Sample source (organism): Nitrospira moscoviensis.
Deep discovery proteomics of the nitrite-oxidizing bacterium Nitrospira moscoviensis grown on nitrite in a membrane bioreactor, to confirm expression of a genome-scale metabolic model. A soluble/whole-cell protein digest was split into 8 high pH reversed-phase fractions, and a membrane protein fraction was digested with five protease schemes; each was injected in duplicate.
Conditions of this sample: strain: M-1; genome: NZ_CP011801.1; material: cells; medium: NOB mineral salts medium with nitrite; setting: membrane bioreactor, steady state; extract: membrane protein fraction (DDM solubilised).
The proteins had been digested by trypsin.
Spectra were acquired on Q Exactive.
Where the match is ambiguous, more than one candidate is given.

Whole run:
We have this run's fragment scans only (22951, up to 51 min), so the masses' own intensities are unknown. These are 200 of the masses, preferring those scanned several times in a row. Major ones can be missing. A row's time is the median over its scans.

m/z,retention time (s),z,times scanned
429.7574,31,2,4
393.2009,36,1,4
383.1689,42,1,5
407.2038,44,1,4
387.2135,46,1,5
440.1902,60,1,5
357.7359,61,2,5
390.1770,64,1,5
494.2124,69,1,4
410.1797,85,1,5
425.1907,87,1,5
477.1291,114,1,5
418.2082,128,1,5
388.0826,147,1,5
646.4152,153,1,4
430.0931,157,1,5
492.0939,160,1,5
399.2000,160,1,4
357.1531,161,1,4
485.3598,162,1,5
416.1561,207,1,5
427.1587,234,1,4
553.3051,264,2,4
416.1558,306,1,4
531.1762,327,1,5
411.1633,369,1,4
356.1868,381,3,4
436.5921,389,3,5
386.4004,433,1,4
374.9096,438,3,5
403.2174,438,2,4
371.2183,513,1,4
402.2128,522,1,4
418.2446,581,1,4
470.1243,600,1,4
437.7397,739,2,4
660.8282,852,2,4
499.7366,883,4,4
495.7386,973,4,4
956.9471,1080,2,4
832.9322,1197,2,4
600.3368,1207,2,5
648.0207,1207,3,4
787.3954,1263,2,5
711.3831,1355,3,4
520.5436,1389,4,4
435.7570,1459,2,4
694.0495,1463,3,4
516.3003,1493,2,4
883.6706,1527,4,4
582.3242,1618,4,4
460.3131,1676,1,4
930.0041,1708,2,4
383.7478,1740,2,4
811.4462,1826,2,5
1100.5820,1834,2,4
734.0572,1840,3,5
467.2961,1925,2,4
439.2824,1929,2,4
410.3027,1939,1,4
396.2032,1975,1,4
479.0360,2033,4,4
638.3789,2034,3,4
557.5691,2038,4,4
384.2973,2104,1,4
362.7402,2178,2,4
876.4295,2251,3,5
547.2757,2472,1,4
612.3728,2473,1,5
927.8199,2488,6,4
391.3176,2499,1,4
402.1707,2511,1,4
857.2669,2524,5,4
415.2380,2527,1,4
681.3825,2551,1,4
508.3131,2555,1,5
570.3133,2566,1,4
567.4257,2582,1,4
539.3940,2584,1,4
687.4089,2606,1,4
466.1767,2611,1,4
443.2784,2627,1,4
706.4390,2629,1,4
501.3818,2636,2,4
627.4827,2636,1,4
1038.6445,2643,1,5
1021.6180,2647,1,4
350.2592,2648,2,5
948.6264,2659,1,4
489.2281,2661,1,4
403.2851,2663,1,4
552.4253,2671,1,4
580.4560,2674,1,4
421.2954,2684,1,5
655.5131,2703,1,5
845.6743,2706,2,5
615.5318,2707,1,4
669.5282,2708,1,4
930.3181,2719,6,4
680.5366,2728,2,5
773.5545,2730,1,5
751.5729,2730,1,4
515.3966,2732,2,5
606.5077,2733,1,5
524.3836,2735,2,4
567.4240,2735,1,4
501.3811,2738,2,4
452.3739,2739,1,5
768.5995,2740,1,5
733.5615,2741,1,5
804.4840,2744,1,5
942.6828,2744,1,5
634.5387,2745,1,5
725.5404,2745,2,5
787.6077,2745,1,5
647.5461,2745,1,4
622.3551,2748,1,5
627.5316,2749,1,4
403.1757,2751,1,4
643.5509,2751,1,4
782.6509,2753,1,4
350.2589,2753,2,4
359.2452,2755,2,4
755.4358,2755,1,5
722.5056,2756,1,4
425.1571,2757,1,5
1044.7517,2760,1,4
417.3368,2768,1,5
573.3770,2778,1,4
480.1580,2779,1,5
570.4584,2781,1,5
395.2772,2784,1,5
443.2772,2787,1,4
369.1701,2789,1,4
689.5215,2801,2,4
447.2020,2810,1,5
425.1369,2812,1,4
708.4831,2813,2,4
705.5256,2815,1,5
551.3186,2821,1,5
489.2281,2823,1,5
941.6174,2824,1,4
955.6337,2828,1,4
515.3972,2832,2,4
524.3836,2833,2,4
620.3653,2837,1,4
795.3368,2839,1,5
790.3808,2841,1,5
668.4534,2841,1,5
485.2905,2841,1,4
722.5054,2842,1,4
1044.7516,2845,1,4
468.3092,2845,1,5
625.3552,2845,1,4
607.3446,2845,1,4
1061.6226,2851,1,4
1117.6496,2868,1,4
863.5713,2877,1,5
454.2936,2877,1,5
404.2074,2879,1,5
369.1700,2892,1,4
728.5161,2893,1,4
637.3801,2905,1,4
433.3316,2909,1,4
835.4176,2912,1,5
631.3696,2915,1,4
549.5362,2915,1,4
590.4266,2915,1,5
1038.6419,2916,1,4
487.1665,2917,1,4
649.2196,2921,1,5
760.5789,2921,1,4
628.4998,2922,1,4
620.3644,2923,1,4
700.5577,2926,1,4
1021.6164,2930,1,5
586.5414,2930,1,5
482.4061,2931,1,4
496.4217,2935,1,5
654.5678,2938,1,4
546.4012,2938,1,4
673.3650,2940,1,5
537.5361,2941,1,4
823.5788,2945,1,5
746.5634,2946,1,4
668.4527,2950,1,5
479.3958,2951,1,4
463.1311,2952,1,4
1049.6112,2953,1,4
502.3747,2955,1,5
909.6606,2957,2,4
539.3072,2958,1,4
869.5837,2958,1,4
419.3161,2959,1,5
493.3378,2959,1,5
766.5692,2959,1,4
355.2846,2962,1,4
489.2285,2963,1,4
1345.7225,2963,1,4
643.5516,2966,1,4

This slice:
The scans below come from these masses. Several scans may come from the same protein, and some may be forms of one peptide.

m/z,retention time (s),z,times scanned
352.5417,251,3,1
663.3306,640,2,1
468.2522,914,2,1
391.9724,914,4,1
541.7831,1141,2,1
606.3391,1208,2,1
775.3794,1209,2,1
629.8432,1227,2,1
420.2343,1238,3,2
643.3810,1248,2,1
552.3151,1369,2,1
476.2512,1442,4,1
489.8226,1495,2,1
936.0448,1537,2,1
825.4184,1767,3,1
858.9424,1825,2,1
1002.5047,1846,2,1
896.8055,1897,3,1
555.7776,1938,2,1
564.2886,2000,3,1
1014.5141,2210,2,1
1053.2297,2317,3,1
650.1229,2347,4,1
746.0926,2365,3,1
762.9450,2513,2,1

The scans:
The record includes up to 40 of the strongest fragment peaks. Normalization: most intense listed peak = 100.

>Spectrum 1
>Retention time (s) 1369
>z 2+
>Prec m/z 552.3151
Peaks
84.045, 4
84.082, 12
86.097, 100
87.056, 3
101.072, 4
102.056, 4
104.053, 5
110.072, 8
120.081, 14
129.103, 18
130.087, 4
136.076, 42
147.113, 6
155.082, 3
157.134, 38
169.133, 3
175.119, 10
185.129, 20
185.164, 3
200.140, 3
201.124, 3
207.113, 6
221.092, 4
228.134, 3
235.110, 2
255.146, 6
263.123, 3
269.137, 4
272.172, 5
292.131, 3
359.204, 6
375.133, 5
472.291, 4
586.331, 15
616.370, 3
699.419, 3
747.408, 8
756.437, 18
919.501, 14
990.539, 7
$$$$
Fragment assignments: imm L/I at 86.10, imm N at 87.06, imm Y at 136.08, a2 at 157.13, y1 at 175.12, b2 at 185.13, int(IN-CO) at 200.14, int(LS) at 201.12, int(AY-CO) at 207.11, int(YG) at 221.09, int(IN) at 228.13, int(AY) at 235.11, y2-NH3 at 255.15, y2 at 272.17, int(AYG) at 292.13, y3 at 359.20, y4 at 472.29, y5 at 586.33, y6 at 699.42, y7 at 756.44, y8 at 919.50, y9 at 990.54
Candidate sequences:
1) IAYGINLSPR (99%)
Protein: Outer membrane protein assembly factor BamA (NITMOv2_3540, A0A0K2GH52)

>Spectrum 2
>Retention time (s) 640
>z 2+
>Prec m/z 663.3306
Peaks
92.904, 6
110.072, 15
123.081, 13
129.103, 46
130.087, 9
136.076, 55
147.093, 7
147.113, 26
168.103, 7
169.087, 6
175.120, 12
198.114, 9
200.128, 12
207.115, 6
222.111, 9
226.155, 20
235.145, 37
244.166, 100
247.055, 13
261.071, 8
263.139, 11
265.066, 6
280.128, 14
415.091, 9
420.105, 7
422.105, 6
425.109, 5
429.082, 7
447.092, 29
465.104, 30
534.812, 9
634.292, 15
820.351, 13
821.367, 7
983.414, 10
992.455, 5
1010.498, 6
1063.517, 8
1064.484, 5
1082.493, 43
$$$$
Fragment assignments: y1-H2O at 129.10, y1-NH3 at 130.09, imm Y at 136.08, y1 at 147.11, y2-H2O at 226.16, a2 at 235.15, y2 at 244.17, b2 at 263.14, y9 at 1063.52, b9-H2O at 1064.48, b9 at 1082.49
Candidate sequences:
1) VYADAYRQDPK (90%)
Protein: Protein HflC (hflC, A0A0K2GHW4)

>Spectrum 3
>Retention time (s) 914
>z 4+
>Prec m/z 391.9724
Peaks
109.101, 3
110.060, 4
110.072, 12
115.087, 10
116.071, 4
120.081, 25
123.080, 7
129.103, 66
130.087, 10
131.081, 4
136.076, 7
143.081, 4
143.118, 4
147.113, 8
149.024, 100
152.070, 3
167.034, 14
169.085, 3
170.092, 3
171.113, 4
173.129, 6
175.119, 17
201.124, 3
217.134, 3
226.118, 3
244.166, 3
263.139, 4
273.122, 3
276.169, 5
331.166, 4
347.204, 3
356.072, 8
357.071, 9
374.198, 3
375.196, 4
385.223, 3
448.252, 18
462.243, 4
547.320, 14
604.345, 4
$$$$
Fragment assignments: a2 at 115.09, imm F at 120.08, b2 at 143.08, y1 at 175.12, b3-H2O at 226.12, y2 at 276.17, y3 at 347.20, y4 at 448.25, y5 at 547.32
Candidate sequences:
1) AATKEELFKVTATR (90%)
Protein: Outer membrane protein assembly factor BamA (NITMOv2_3540, A0A0K2GH52)

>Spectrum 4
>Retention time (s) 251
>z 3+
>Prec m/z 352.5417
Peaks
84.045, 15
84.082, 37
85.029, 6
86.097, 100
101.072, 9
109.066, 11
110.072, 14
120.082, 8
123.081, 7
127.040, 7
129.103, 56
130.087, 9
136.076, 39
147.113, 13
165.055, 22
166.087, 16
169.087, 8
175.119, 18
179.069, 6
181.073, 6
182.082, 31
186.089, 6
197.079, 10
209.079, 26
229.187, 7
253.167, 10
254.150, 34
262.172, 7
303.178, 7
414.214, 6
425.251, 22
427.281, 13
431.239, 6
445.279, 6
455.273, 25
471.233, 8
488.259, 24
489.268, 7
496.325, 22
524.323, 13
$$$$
Fragment assignments: imm Q-NH3 at 84.05, imm L/I at 86.10, imm Q at 101.07, y1 at 175.12, b2-NH3 at 253.17, y2 at 303.18, y3-NH3 at 414.21, a4 at 427.28, y3 at 431.24, b4 at 455.27, y4-NH3 at 471.23, y4 at 488.26
Candidate sequences:
1) IRGQLGQQR (99%)
Protein: Outer membrane protein assembly factor BamA (NITMOv2_3540, A0A0K2GH52)

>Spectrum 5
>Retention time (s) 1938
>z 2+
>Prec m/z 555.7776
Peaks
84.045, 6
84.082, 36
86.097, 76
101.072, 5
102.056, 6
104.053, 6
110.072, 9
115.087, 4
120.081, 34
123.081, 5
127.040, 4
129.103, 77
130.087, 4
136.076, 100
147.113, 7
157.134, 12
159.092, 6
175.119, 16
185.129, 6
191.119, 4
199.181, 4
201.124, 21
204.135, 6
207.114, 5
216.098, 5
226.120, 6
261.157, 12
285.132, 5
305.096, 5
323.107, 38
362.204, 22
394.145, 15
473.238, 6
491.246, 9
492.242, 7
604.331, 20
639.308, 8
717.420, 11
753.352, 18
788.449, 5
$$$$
Fragment assignments: imm E-H2O at 84.05, imm K-NH3 at 84.08, imm L/I at 86.10, imm E at 102.06, imm M at 104.05, y1-H2O at 129.10, y1-NH3 at 130.09, imm Y at 136.08, y1 at 147.11, int(AI-CO) at 157.13, int(AI) at 185.13, y2 at 204.14, int(TGG) at 216.10, y3 at 261.16, b2-H2O at 305.10, b2 at 323.11, y4 at 362.20, b3 at 394.15, y5-H2O at 473.24, y5 at 491.25, y6 at 604.33, y7 at 717.42, y8 at 788.45
Candidate sequences:
1) (fo)-MYAIIETGGK (85%)
Protein: Large ribosomal subunit protein bL21 (rplU, A0A0K2G982)

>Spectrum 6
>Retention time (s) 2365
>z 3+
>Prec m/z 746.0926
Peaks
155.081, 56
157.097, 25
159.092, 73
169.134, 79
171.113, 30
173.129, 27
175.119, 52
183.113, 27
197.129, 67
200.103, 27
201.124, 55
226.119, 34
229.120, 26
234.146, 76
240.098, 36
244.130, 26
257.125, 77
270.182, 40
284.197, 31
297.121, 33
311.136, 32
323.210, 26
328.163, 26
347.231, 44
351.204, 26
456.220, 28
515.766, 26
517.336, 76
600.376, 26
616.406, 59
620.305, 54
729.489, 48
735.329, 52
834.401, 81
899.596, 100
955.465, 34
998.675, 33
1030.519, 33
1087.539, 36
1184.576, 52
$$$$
Fragment assignments: imm W at 159.09, int(AAG) at 200.10, int(AGP) at 226.12, y2 at 234.15, b3-NH3 at 240.10, b3 at 257.13, int(VGL) at 270.18, int(GLL) at 284.20, int(AQQ) at 328.16, y3 at 347.23, b5 at 456.22, y5 at 517.34, y6 at 616.41, y7 at 729.49, y9 at 899.60, b11 at 955.47, y10 at 998.68
Candidate sequences:
1) GAQQAAGKDAGPWVGLLVGLLSK (90%)
Protein: Uncharacterized protein (NITMOv2_3176, A0A0K2GF38)
Likely interfering peptide: VGSMLTAFFTPGPVVDWDTAK (3+, m/z 747.05): b2 at 157.10, b3 at 244.13, y5 at 620.31, y6 at 735.33, y7 at 834.40, y9 at 1030.52, y10 at 1087.54

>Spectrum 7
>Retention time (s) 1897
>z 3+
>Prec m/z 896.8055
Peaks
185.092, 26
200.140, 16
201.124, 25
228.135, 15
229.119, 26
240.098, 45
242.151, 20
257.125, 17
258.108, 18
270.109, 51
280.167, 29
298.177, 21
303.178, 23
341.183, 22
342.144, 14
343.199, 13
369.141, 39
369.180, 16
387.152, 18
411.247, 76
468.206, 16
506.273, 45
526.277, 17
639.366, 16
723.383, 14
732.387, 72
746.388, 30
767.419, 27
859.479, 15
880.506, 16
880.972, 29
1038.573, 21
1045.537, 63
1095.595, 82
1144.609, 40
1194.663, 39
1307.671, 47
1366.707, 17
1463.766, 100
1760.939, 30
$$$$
Fragment assignments: int(PS) at 185.09, int(QV-CO) at 200.14, a2 at 201.12, int(QV) at 228.14, b2 at 229.12, int(IQ) at 242.15, int(PGD) at 270.11, int(PSL-H2O) at 280.17, int(PSL) at 298.18, int(TIQ) at 343.20, int(PGDV) at 369.18, y3 at 411.25, y4 at 526.28, y5 at 639.37, y14-H2O++ at 723.38, y14++ at 732.39, y6 at 767.42, y7 at 880.51, y17++ at 880.97, y9 at 1038.57, y10 at 1095.60, y11 at 1194.66, y13 at 1366.71, y14 at 1463.77, y17 at 1760.94
Candidate sequences:
1) VENGSTIQVPSLPGDVGGTIQLDHVR (90%)
Protein: Large ribosomal subunit protein bL21 (rplU, A0A0K2G982)

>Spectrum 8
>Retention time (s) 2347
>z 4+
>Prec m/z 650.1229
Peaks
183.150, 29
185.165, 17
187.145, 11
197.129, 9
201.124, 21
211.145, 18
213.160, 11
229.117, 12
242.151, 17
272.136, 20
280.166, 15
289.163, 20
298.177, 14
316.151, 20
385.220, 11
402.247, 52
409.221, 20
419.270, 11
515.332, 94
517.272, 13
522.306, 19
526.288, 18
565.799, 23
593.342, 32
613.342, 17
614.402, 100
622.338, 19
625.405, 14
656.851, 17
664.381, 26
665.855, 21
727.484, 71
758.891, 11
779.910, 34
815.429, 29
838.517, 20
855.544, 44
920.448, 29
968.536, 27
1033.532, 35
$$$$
Fragment assignments: int(LP-CO) at 183.15, int(LV-CO) at 185.17, int(IS) at 201.12, int(LP) at 211.15, int(LV) at 213.16, int(LD) at 229.12, int(LQ) at 242.15, y2-NH3 at 272.14, int(PIS-H2O) at 280.17, y2 at 289.16, int(PIS) at 298.18, int(SLD) at 316.15, y3-NH3 at 385.22, y3 at 402.25, y4 at 515.33, b8++ at 517.27, int(PISLD) at 526.29, b9++ at 565.80, y5 at 614.40, b10++ at 622.34, b11-H2O++ at 656.85, b11++ at 665.86, y6 at 727.48, b13++ at 779.91, b14++ at 815.43, y7-NH3 at 838.52, y7 at 855.54, b7 at 920.45, b8 at 1033.53
Candidate sequences:
1) KEDRYLDLPISLDALQLVLLNR (99%)
Protein: Uncharacterized protein (NITMOv2_3176, A0A0K2GF38)

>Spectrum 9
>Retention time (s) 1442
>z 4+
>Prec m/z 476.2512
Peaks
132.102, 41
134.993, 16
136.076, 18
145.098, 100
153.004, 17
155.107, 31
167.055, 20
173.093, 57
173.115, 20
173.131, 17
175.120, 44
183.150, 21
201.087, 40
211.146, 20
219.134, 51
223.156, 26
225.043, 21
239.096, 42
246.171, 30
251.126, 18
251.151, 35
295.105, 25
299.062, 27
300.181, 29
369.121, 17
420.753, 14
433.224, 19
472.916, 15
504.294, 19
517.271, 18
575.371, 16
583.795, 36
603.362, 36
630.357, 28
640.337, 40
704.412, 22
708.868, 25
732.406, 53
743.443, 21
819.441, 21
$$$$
Fragment assignments: imm Y at 136.08, a2 at 145.10, b2 at 173.09, y1 at 175.12, y6++ at 433.22, y11+++ at 472.92, y9++ at 583.80, b12++ at 640.34, y11++ at 708.87, b8-H2O at 819.44
Candidate sequences:
1) TAEALHLTAELEEYRR (90%)
Protein: Uncharacterized protein (NITMOv2_3176, A0A0K2GF38)

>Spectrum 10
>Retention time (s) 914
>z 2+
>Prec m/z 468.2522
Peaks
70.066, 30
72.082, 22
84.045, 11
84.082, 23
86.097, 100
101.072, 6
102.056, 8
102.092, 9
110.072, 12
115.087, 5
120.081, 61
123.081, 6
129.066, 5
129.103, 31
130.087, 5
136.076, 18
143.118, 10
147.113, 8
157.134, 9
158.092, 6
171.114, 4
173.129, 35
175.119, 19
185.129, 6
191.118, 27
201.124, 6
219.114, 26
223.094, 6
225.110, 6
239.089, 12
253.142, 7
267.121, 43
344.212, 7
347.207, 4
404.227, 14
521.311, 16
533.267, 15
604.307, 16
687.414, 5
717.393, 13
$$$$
Fragment assignments: imm E-H2O at 84.05, imm L/I at 86.10, int(GA-CO) at 101.07, imm E at 102.06, imm F at 120.08, int(GA) at 129.07, int(AL-CO) at 157.13, y1-NH3 at 158.09, y1 at 175.12, int(AL) at 185.13, a2 at 191.12, b2 at 219.11, y3 at 347.21, y4 at 404.23, y5 at 533.27, y6 at 604.31, y7 at 717.39
Candidate sequences:
1) FALAEGATR (99%)
Protein: Uncharacterized protein (NITMOv2_3176, A0A0K2GF38)

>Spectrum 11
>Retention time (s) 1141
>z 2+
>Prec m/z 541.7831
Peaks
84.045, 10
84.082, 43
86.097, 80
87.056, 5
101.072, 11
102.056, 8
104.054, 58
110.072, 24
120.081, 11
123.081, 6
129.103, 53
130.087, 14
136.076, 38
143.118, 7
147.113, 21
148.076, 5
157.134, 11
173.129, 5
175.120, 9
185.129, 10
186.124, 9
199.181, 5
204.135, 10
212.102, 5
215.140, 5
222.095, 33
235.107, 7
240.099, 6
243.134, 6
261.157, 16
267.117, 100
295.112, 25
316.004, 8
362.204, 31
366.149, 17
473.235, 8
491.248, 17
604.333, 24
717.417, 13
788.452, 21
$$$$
Against scan 5, the neutral mass is about 27.99 Da lighter. Shared peaks include scan 5's y1, y2, y3, y4, y5, y6, y7 and y8. Moved by the same mass: scan 5's b2 to 295.11, b3 to 366.15.
Fragment assignments: imm E-H2O at 84.05, imm K-NH3 at 84.08, imm L/I at 86.10, imm E at 102.06, imm M at 104.05, y1-H2O at 129.10, y1-NH3 at 130.09, imm Y at 136.08, y1 at 147.11, int(AI-CO) at 157.13, int(AI) at 185.13, y2-H2O at 186.12, y2 at 204.14, int(IE-CO) at 215.14, int(YA) at 235.11, int(IE) at 243.13, y3 at 261.16, a2 at 267.12, b2 at 295.11, y4 at 362.20, b3 at 366.15, y5-H2O at 473.24, y5 at 491.25, y6 at 604.33, y7 at 717.42, y8 at 788.45
Candidate sequences:
1) MYAIIETGGK (99%)
Protein: Large ribosomal subunit protein bL21 (rplU, A0A0K2G982)

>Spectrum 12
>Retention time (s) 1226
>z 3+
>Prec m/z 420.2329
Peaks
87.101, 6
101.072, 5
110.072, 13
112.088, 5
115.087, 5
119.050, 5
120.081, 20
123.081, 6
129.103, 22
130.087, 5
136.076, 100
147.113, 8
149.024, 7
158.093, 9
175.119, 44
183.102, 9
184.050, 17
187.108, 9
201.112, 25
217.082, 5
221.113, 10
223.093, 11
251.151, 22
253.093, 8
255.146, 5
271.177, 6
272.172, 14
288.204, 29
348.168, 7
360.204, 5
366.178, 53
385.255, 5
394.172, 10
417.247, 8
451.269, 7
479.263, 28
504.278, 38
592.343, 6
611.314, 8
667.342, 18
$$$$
Fragment assignments: imm H at 110.07, imm R-NH3 at 112.09, imm Y at 136.08, y1-NH3 at 158.09, y1 at 175.12, int(SE) at 217.08, b2 at 251.15, int(HD) at 253.09, y2-NH3 at 271.18, y2 at 288.20, b3-H2O at 348.17, b3 at 366.18, y3 at 417.25, a4 at 451.27, b4 at 479.26, y4 at 504.28, b5 at 592.34, y5 at 667.34
Candidate sequences:
1) LHDIIYSELR (99%)
Protein: Protein HflC (hflC, A0A0K2GHW4)

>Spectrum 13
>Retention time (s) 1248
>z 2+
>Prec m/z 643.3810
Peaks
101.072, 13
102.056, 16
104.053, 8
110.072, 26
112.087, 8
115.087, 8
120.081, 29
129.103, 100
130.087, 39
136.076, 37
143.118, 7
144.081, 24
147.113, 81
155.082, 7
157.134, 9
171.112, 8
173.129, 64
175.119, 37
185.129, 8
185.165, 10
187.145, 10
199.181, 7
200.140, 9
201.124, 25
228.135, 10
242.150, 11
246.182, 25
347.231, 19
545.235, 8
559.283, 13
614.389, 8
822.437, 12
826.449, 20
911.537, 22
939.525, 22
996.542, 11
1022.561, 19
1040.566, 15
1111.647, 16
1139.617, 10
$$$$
Fragment assignments: imm R-NH3 at 112.09, y1-H2O at 129.10, y1-NH3 at 130.09, int(GI-CO) at 143.12, y1 at 147.11, int(PG) at 155.08, int(GI) at 171.11, a2 at 173.13, b2 at 201.12, y2 at 246.18, y3 at 347.23, b5 at 559.28, y6 at 614.39, b8 at 826.45, a9 at 911.54, b9 at 939.53, b10-H2O at 1022.56, b10 at 1040.57
Candidate sequences:
1) SLSDRLPGITVK (99%)
Protein: Uncharacterized protein (NITMOv2_3176, A0A0K2GF38)

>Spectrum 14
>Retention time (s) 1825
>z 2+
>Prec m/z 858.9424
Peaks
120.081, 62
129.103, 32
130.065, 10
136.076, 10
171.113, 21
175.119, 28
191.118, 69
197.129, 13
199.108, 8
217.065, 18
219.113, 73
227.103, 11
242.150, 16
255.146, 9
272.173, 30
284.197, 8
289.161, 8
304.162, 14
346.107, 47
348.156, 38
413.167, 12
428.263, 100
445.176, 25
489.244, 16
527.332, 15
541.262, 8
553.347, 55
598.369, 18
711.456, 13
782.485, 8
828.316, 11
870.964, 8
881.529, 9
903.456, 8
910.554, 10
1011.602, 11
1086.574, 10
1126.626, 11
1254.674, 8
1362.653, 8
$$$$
Fragment assignments: b2 at 171.11, y1 at 175.12, b3 at 284.20, y2 at 304.16
Candidate sequences:
1) VAILSTGDELADLDER (90%)
Protein: Molybdopterin molybdenumtransferase (moeA, A0A0K2GGH8)

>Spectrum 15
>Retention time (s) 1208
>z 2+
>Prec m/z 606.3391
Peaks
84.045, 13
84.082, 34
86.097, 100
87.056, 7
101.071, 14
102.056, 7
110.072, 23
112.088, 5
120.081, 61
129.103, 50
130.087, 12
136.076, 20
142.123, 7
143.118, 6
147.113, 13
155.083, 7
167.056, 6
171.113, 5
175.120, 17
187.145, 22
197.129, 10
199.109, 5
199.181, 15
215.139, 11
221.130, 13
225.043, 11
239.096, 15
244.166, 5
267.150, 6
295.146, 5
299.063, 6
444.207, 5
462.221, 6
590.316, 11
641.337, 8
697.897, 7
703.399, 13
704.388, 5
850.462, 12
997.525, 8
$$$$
Fragment assignments: imm E-H2O at 84.05, imm K-NH3 at 84.08, imm L/I at 86.10, imm E at 102.06, imm F at 120.08, y1-H2O at 129.10, y1-NH3 at 130.09, y1 at 147.11, a2 at 187.15, b2-H2O at 197.13, b2 at 215.14, int(FF-CO) at 267.15, int(FF) at 295.15, y4-H2O at 444.21, y4 at 462.22, y5 at 590.32, y6 at 703.40, y7 at 850.46, y8 at 997.53
Candidate sequences:
1) LTFFIKEGEK (99%)
Protein: Outer membrane protein assembly factor BamA (NITMOv2_3540, A0A0K2GH52)

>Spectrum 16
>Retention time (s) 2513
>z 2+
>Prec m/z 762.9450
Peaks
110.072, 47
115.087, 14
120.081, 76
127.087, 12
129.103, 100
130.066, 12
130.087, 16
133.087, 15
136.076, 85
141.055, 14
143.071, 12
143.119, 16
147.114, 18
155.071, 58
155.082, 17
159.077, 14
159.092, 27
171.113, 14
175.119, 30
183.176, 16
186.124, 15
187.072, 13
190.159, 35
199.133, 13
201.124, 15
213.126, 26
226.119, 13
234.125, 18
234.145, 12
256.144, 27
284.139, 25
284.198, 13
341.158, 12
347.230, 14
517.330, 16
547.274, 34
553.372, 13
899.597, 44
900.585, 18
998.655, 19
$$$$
Against scan 6, the neutral mass is about 711.38 Da lighter. The peaks in common include scan 6's y2, y3, y5, y9 and y10.
Fragment assignments: y1-H2O at 129.10, y1-NH3 at 130.09, y1 at 147.11, a2 at 159.08, imm W at 159.09, b2 at 187.07, y2 at 234.15, y3 at 347.23, y5 at 517.33, y9 at 899.60, y10 at 998.66
Candidate sequences:
1) DAGPWVGLLVGLLSK (99%)
Protein: Uncharacterized protein (NITMOv2_3176, A0A0K2GF38)

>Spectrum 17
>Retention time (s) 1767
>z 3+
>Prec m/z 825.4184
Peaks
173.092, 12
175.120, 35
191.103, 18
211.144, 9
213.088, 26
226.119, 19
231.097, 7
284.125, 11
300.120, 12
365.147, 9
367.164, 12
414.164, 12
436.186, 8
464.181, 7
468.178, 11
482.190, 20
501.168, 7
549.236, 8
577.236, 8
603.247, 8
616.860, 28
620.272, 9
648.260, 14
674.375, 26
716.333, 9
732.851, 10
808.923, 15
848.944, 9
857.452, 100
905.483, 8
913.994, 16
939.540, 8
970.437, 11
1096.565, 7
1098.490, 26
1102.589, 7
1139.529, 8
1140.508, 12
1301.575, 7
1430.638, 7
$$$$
Fragment assignments: y1 at 175.12, int(LP) at 211.14, int(PD) at 213.09, b3 at 284.13, int(PDS) at 300.12, int(SNY) at 365.15, int(PGPD) at 367.16, int(PDSN) at 414.16, b5-NH3 at 468.18, int(PGPDD) at 482.19, y10++ at 616.86, a6 at 620.27, b6 at 648.26, y11++ at 674.38, y14++ at 808.92, y15-NH3++ at 848.94, y15++ at 857.45, y16-NH3++ at 905.48, y16++ at 913.99, y8-NH3 at 939.54
Candidate sequences:
1) APDSNYLPGPDDIYISPSQIRR (90%)
Protein: Transcription termination factor Rho (rho, A0A0K2G8R5)

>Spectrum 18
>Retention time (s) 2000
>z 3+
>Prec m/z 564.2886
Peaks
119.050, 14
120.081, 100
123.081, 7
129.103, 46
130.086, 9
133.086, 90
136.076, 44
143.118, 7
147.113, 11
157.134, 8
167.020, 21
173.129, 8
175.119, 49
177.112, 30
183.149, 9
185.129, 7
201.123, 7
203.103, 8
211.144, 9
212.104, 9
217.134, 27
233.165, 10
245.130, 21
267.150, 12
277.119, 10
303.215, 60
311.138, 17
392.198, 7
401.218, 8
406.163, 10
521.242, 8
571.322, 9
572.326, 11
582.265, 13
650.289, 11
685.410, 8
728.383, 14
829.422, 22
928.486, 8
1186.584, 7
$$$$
Fragment assignments: imm F at 120.08, imm Y at 136.08, int(VT-CO) at 173.13, y1 at 175.12, a2 at 183.15, int(VT) at 201.12, b2 at 211.14, int(PF-CO) at 217.13, int(PF) at 245.13, int(FE) at 277.12, y2 at 303.22, int(YF) at 311.14, int(PFF) at 392.20, y3-NH3 at 401.22, int(FEE) at 406.16, int(PFFE) at 521.24, y5 at 728.38, y6 at 829.42, y7 at 928.49, y9 at 1186.58
Candidate sequences:
1) IPFFEEVTYFDKR (99%)
Protein: Protein HflC (hflC, A0A0K2GHW4)

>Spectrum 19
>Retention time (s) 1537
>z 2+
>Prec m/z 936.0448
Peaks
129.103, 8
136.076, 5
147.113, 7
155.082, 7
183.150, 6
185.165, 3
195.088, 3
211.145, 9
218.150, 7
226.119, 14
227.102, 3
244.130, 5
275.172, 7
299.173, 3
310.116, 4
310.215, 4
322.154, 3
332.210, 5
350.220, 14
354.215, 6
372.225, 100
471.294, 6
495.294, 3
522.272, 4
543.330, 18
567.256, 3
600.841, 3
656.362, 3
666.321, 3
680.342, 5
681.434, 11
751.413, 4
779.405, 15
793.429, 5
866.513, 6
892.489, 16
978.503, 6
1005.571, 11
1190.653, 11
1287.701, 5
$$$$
Fragment assignments: y1-H2O at 129.10, y1 at 147.11, int(PG) at 155.08, int(PL-CO) at 183.15, a2 at 185.17, int(HG) at 195.09, int(PL) at 211.15, y2 at 218.15, int(QP) at 226.12, y3 at 275.17, int(IGQ) at 299.17, int(HGD) at 310.12, int(PLV) at 310.22, b3-H2O at 332.21, b3 at 350.22, y4-H2O at 354.22, y4 at 372.23, y5 at 471.29, b5 at 522.27, b7 at 666.32, y7 at 681.43, a8 at 751.41, b8 at 779.41, y9 at 866.51, b9 at 892.49, b10 at 1005.57, b12 at 1190.65, b13 at 1287.70
Candidate sequences:
1) LVHGDSGLLIGQPLVPGAK (99%)
Protein: Large ribosomal subunit protein bL21 (rplU, A0A0K2G982)

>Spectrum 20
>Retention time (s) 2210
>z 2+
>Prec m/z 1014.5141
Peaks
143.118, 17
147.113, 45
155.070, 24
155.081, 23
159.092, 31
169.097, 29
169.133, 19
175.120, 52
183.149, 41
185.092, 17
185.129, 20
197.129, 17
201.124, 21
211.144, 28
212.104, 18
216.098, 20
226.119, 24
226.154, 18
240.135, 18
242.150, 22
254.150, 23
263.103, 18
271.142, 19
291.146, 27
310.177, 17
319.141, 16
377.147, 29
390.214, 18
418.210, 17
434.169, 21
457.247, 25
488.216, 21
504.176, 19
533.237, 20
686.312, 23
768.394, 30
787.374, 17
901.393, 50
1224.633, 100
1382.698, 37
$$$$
Fragment assignments: y1 at 147.11, int(GGT) at 216.10, b4 at 271.14, y2 at 310.18, int(GGGF) at 319.14, int(NDF) at 377.15, a5 at 390.21, b5 at 418.21, y3 at 457.25, b6 at 533.24, y5 at 686.31, y6 at 787.37, y8 at 901.39, y11 at 1224.63, y13 at 1382.70
Candidate sequences:
1) VGGGFDLGTPLLGGTNDFYK (99%)
Protein: Outer membrane protein assembly factor BamA (NITMOv2_3540, A0A0K2GH52)

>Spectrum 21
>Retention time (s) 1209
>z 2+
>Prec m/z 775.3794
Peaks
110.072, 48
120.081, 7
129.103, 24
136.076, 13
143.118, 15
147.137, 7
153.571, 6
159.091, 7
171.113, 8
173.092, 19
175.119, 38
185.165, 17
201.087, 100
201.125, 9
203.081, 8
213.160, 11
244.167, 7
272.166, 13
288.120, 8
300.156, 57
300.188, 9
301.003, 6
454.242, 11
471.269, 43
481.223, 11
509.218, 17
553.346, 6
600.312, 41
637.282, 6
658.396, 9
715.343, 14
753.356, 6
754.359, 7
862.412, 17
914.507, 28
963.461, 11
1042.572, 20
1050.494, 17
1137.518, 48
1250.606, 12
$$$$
Fragment assignments: imm F at 120.08, a2 at 173.09, y1 at 175.12, int(VI-CO) at 185.17, b2 at 201.09, int(IS) at 201.13, int(VI) at 213.16, b3 at 300.16, y4-NH3 at 454.24, y4 at 471.27, y5 at 600.31, y6 at 715.34, y7 at 862.41, y8 at 963.46, y9 at 1050.49, y10 at 1137.52, y11 at 1250.61
Candidate sequences:
1) AEVISSTFDEPAQR (99%)
Protein: Transcription termination factor Rho (rho, A0A0K2G8R5)

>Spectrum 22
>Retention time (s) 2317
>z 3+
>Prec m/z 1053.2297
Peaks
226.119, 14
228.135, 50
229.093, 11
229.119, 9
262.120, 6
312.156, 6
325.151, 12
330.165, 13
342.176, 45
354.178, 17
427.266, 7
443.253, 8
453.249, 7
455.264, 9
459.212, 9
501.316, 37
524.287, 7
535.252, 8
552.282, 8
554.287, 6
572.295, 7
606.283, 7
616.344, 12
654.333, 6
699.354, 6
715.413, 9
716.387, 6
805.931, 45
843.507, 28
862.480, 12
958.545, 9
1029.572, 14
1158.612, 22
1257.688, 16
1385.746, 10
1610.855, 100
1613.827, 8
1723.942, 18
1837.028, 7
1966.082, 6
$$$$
Fragment assignments: int(PQ) at 226.12, b2 at 228.14, int(NN) at 229.09, int(VE) at 229.12, int(NF) at 262.12, int(ETV-H2O) at 312.16, b3-NH3 at 325.15, int(ETV) at 330.17, b3 at 342.18, int(PQQ) at 354.18, a4 at 427.27, int(TVEI) at 443.25, int(PQQV) at 453.25, b4 at 455.26, int(ETVE) at 459.21, y4 at 501.32, b5-NH3 at 552.28, y5 at 616.34, b6-NH3 at 699.35, y6 at 715.41, y14++ at 805.93, y7 at 843.51, y15++ at 862.48, y8 at 958.55, y9 at 1029.57, y10 at 1158.61, y11 at 1257.69, y12 at 1385.75, y14 at 1610.86, y15 at 1723.94, y16 at 1837.03, y17 at 1966.08
Candidate sequences:
1) LNNLNFFETVEILPQQVEADKVDLNVR (99%)
Protein: Outer membrane protein assembly factor BamA (NITMOv2_3540, A0A0K2GH52)

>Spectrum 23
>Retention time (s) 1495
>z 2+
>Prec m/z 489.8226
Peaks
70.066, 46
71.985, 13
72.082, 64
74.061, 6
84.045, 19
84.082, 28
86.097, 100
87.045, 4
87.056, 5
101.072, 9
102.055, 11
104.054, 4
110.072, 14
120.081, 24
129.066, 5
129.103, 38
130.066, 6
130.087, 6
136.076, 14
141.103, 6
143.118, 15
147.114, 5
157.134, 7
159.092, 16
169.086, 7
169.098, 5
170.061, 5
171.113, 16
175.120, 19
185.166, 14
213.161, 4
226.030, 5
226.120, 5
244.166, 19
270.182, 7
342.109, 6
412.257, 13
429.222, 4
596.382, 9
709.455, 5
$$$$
Fragment assignments: imm P at 70.07, imm V at 72.08, imm K-NH3 at 84.08, imm L/I at 86.10, y1-H2O at 129.10, y1-NH3 at 130.09, int(PA-CO) at 141.10, a2 at 143.12, y1 at 147.11, int(PA) at 169.10, b2 at 171.11, int(LV-CO) at 185.17, int(LV) at 213.16, y2 at 244.17, b3 at 270.18, y4 at 412.26, y6 at 596.38
Candidate sequences:
1) GLVIALPAPK (99%)
Protein: L-aspartate oxidase (nadB, A0A0K2GI08)

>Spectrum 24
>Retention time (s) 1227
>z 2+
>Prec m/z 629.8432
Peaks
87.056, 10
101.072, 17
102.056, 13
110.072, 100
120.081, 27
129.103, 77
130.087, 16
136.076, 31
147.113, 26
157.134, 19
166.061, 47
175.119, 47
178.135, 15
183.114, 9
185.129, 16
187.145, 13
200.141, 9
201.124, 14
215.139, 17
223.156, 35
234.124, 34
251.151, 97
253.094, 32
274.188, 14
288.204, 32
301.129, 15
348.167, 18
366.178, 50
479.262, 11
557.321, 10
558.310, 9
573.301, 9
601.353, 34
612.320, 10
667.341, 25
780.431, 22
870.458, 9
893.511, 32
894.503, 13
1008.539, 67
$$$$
Same neutral mass as scan 12, in a different charge state and at about the same time. The peaks in common include scan 12's b2, b3, b4, y1, y2 and y5.
Fragment assignments: imm E at 102.06, imm H at 110.07, imm Y at 136.08, y1 at 175.12, a2 at 223.16, b2 at 251.15, int(HD) at 253.09, y2 at 288.20, b3-H2O at 348.17, b3 at 366.18, b4 at 479.26, y9++ at 573.30, y5 at 667.34, y6 at 780.43, y7 at 893.51, y8 at 1008.54
Candidate sequences:
1) LHDIIYSELR (99%)
Protein: Protein HflC (hflC, A0A0K2GHW4)

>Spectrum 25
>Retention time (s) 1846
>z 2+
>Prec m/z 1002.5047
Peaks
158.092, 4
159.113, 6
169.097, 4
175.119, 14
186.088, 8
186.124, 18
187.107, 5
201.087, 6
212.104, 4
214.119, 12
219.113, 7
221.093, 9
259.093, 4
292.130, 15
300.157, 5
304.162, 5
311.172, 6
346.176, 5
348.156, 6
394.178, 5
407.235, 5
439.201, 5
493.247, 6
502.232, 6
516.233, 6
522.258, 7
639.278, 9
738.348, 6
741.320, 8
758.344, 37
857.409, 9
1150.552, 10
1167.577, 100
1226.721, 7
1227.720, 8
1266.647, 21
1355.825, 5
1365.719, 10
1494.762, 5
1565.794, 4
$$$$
Fragment assignments: y1-NH3 at 158.09, y1 at 175.12, int(NV-CO) at 186.12, int(AE) at 201.09, int(PN) at 212.10, int(NV) at 214.12, int(AF) at 219.11, b2 at 221.09, int(EE) at 259.09, b3 at 292.13, int(AEV) at 300.16, y2 at 304.16, int(VPN) at 311.17, int(FAE) at 348.16, b4 at 439.20, b6 at 639.28, b7 at 738.35, y6-NH3 at 741.32, y6 at 758.34, y7 at 857.41, y10-NH3 at 1150.55, y10 at 1167.58, y11 at 1266.65, y12 at 1365.72, y13 at 1494.76, y14 at 1565.79
Candidate sequences:
1) GYAFAEVVPNVVPNNEER (90%)
Protein: Outer membrane protein assembly factor BamA (NITMOv2_3540, A0A0K2GH52)

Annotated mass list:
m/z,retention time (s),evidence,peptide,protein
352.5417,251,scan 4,IRGQLGQQR,Outer membrane protein assembly factor BamA (A0A0K2GH52)
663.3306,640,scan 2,VYADAYRQDPK,hflC
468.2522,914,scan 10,FALAEGATR,Uncharacterized protein (A0A0K2GF38)
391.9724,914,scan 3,AATKEELFKVTATR,Outer membrane protein assembly factor BamA (A0A0K2GH52)
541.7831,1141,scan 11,MYAIIETGGK,rplU
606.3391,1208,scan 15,LTFFIKEGEK,Outer membrane protein assembly factor BamA (A0A0K2GH52)
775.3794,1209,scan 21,AEVISSTFDEPAQR,rho
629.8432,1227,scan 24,LHDIIYSELR,hflC
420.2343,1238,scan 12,LHDIIYSELR,hflC
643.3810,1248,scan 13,SLSDRLPGITVK,Uncharacterized protein (A0A0K2GF38)
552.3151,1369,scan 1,IAYGINLSPR,Outer membrane protein assembly factor BamA (A0A0K2GH52)
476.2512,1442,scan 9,TAEALHLTAELEEYRR,Uncharacterized protein (A0A0K2GF38)
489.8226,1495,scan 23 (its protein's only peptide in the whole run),GLVIALPAPK,nadB (rests on one peptide)
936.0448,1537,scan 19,LVHGDSGLLIGQPLVPGAK,rplU
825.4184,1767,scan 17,APDSNYLPGPDDIYISPSQIRR,rho
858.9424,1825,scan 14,VAILSTGDELADLDER,moeA
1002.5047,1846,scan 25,GYAFAEVVPNVVPNNEER,Outer membrane protein assembly factor BamA (A0A0K2GH52)
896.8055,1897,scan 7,VENGSTIQVPSLPGDVGGTIQLDHVR,rplU
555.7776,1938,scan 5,(fo)-MYAIIETGGK,rplU
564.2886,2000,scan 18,IPFFEEVTYFDKR,hflC
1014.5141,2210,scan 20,VGGGFDLGTPLLGGTNDFYK,Outer membrane protein assembly factor BamA (A0A0K2GH52)
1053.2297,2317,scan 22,LNNLNFFETVEILPQQVEADKVDLNVR,Outer membrane protein assembly factor BamA (A0A0K2GH52)
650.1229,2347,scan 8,KEDRYLDLPISLDALQLVLLNR,Uncharacterized protein (A0A0K2GF38)
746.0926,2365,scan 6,GAQQAAGKDAGPWVGLLVGLLSK,Uncharacterized protein (A0A0K2GF38)
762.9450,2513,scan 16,DAGPWVGLLVGLLSK,Uncharacterized protein (A0A0K2GF38)

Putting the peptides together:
- Scans 1, 3, 4, 15, 20, 22 and 25: 7 peptides of Outer membrane protein assembly factor BamA (NITMOv2_3540, A0A0K2GH52). These scans cover residues 184-193, 206-219, 345-362, 418-444, 485-493, 606-625 and 755-764 of its 780 residues.
- Scans 2, 12, 18 and 24: 3 peptides of Protein HflC (hflC, A0A0K2GHW4). These scans cover residues 55-67, 116-125 and 240-250 of its 286 residues.
- Scans 5, 7, 11 and 19: 3 peptides of Large ribosomal subunit protein bL21 (rplU, A0A0K2G982). These scans cover residues 1-10 and 14-58 of its 104 residues.
- Scans 6, 8, 9, 10, 13 and 16: 6 peptides of Uncharacterized protein (NITMOv2_3176, A0A0K2GF38). These scans cover residues 224-239, 270-291, 361-372 and 381-412 of its 481 residues.
- Scans 17 and 21: 2 peptides of Transcription termination factor Rho (rho, A0A0K2G8R5). These scans cover residues 75-96 and 230-243 of its 423 residues.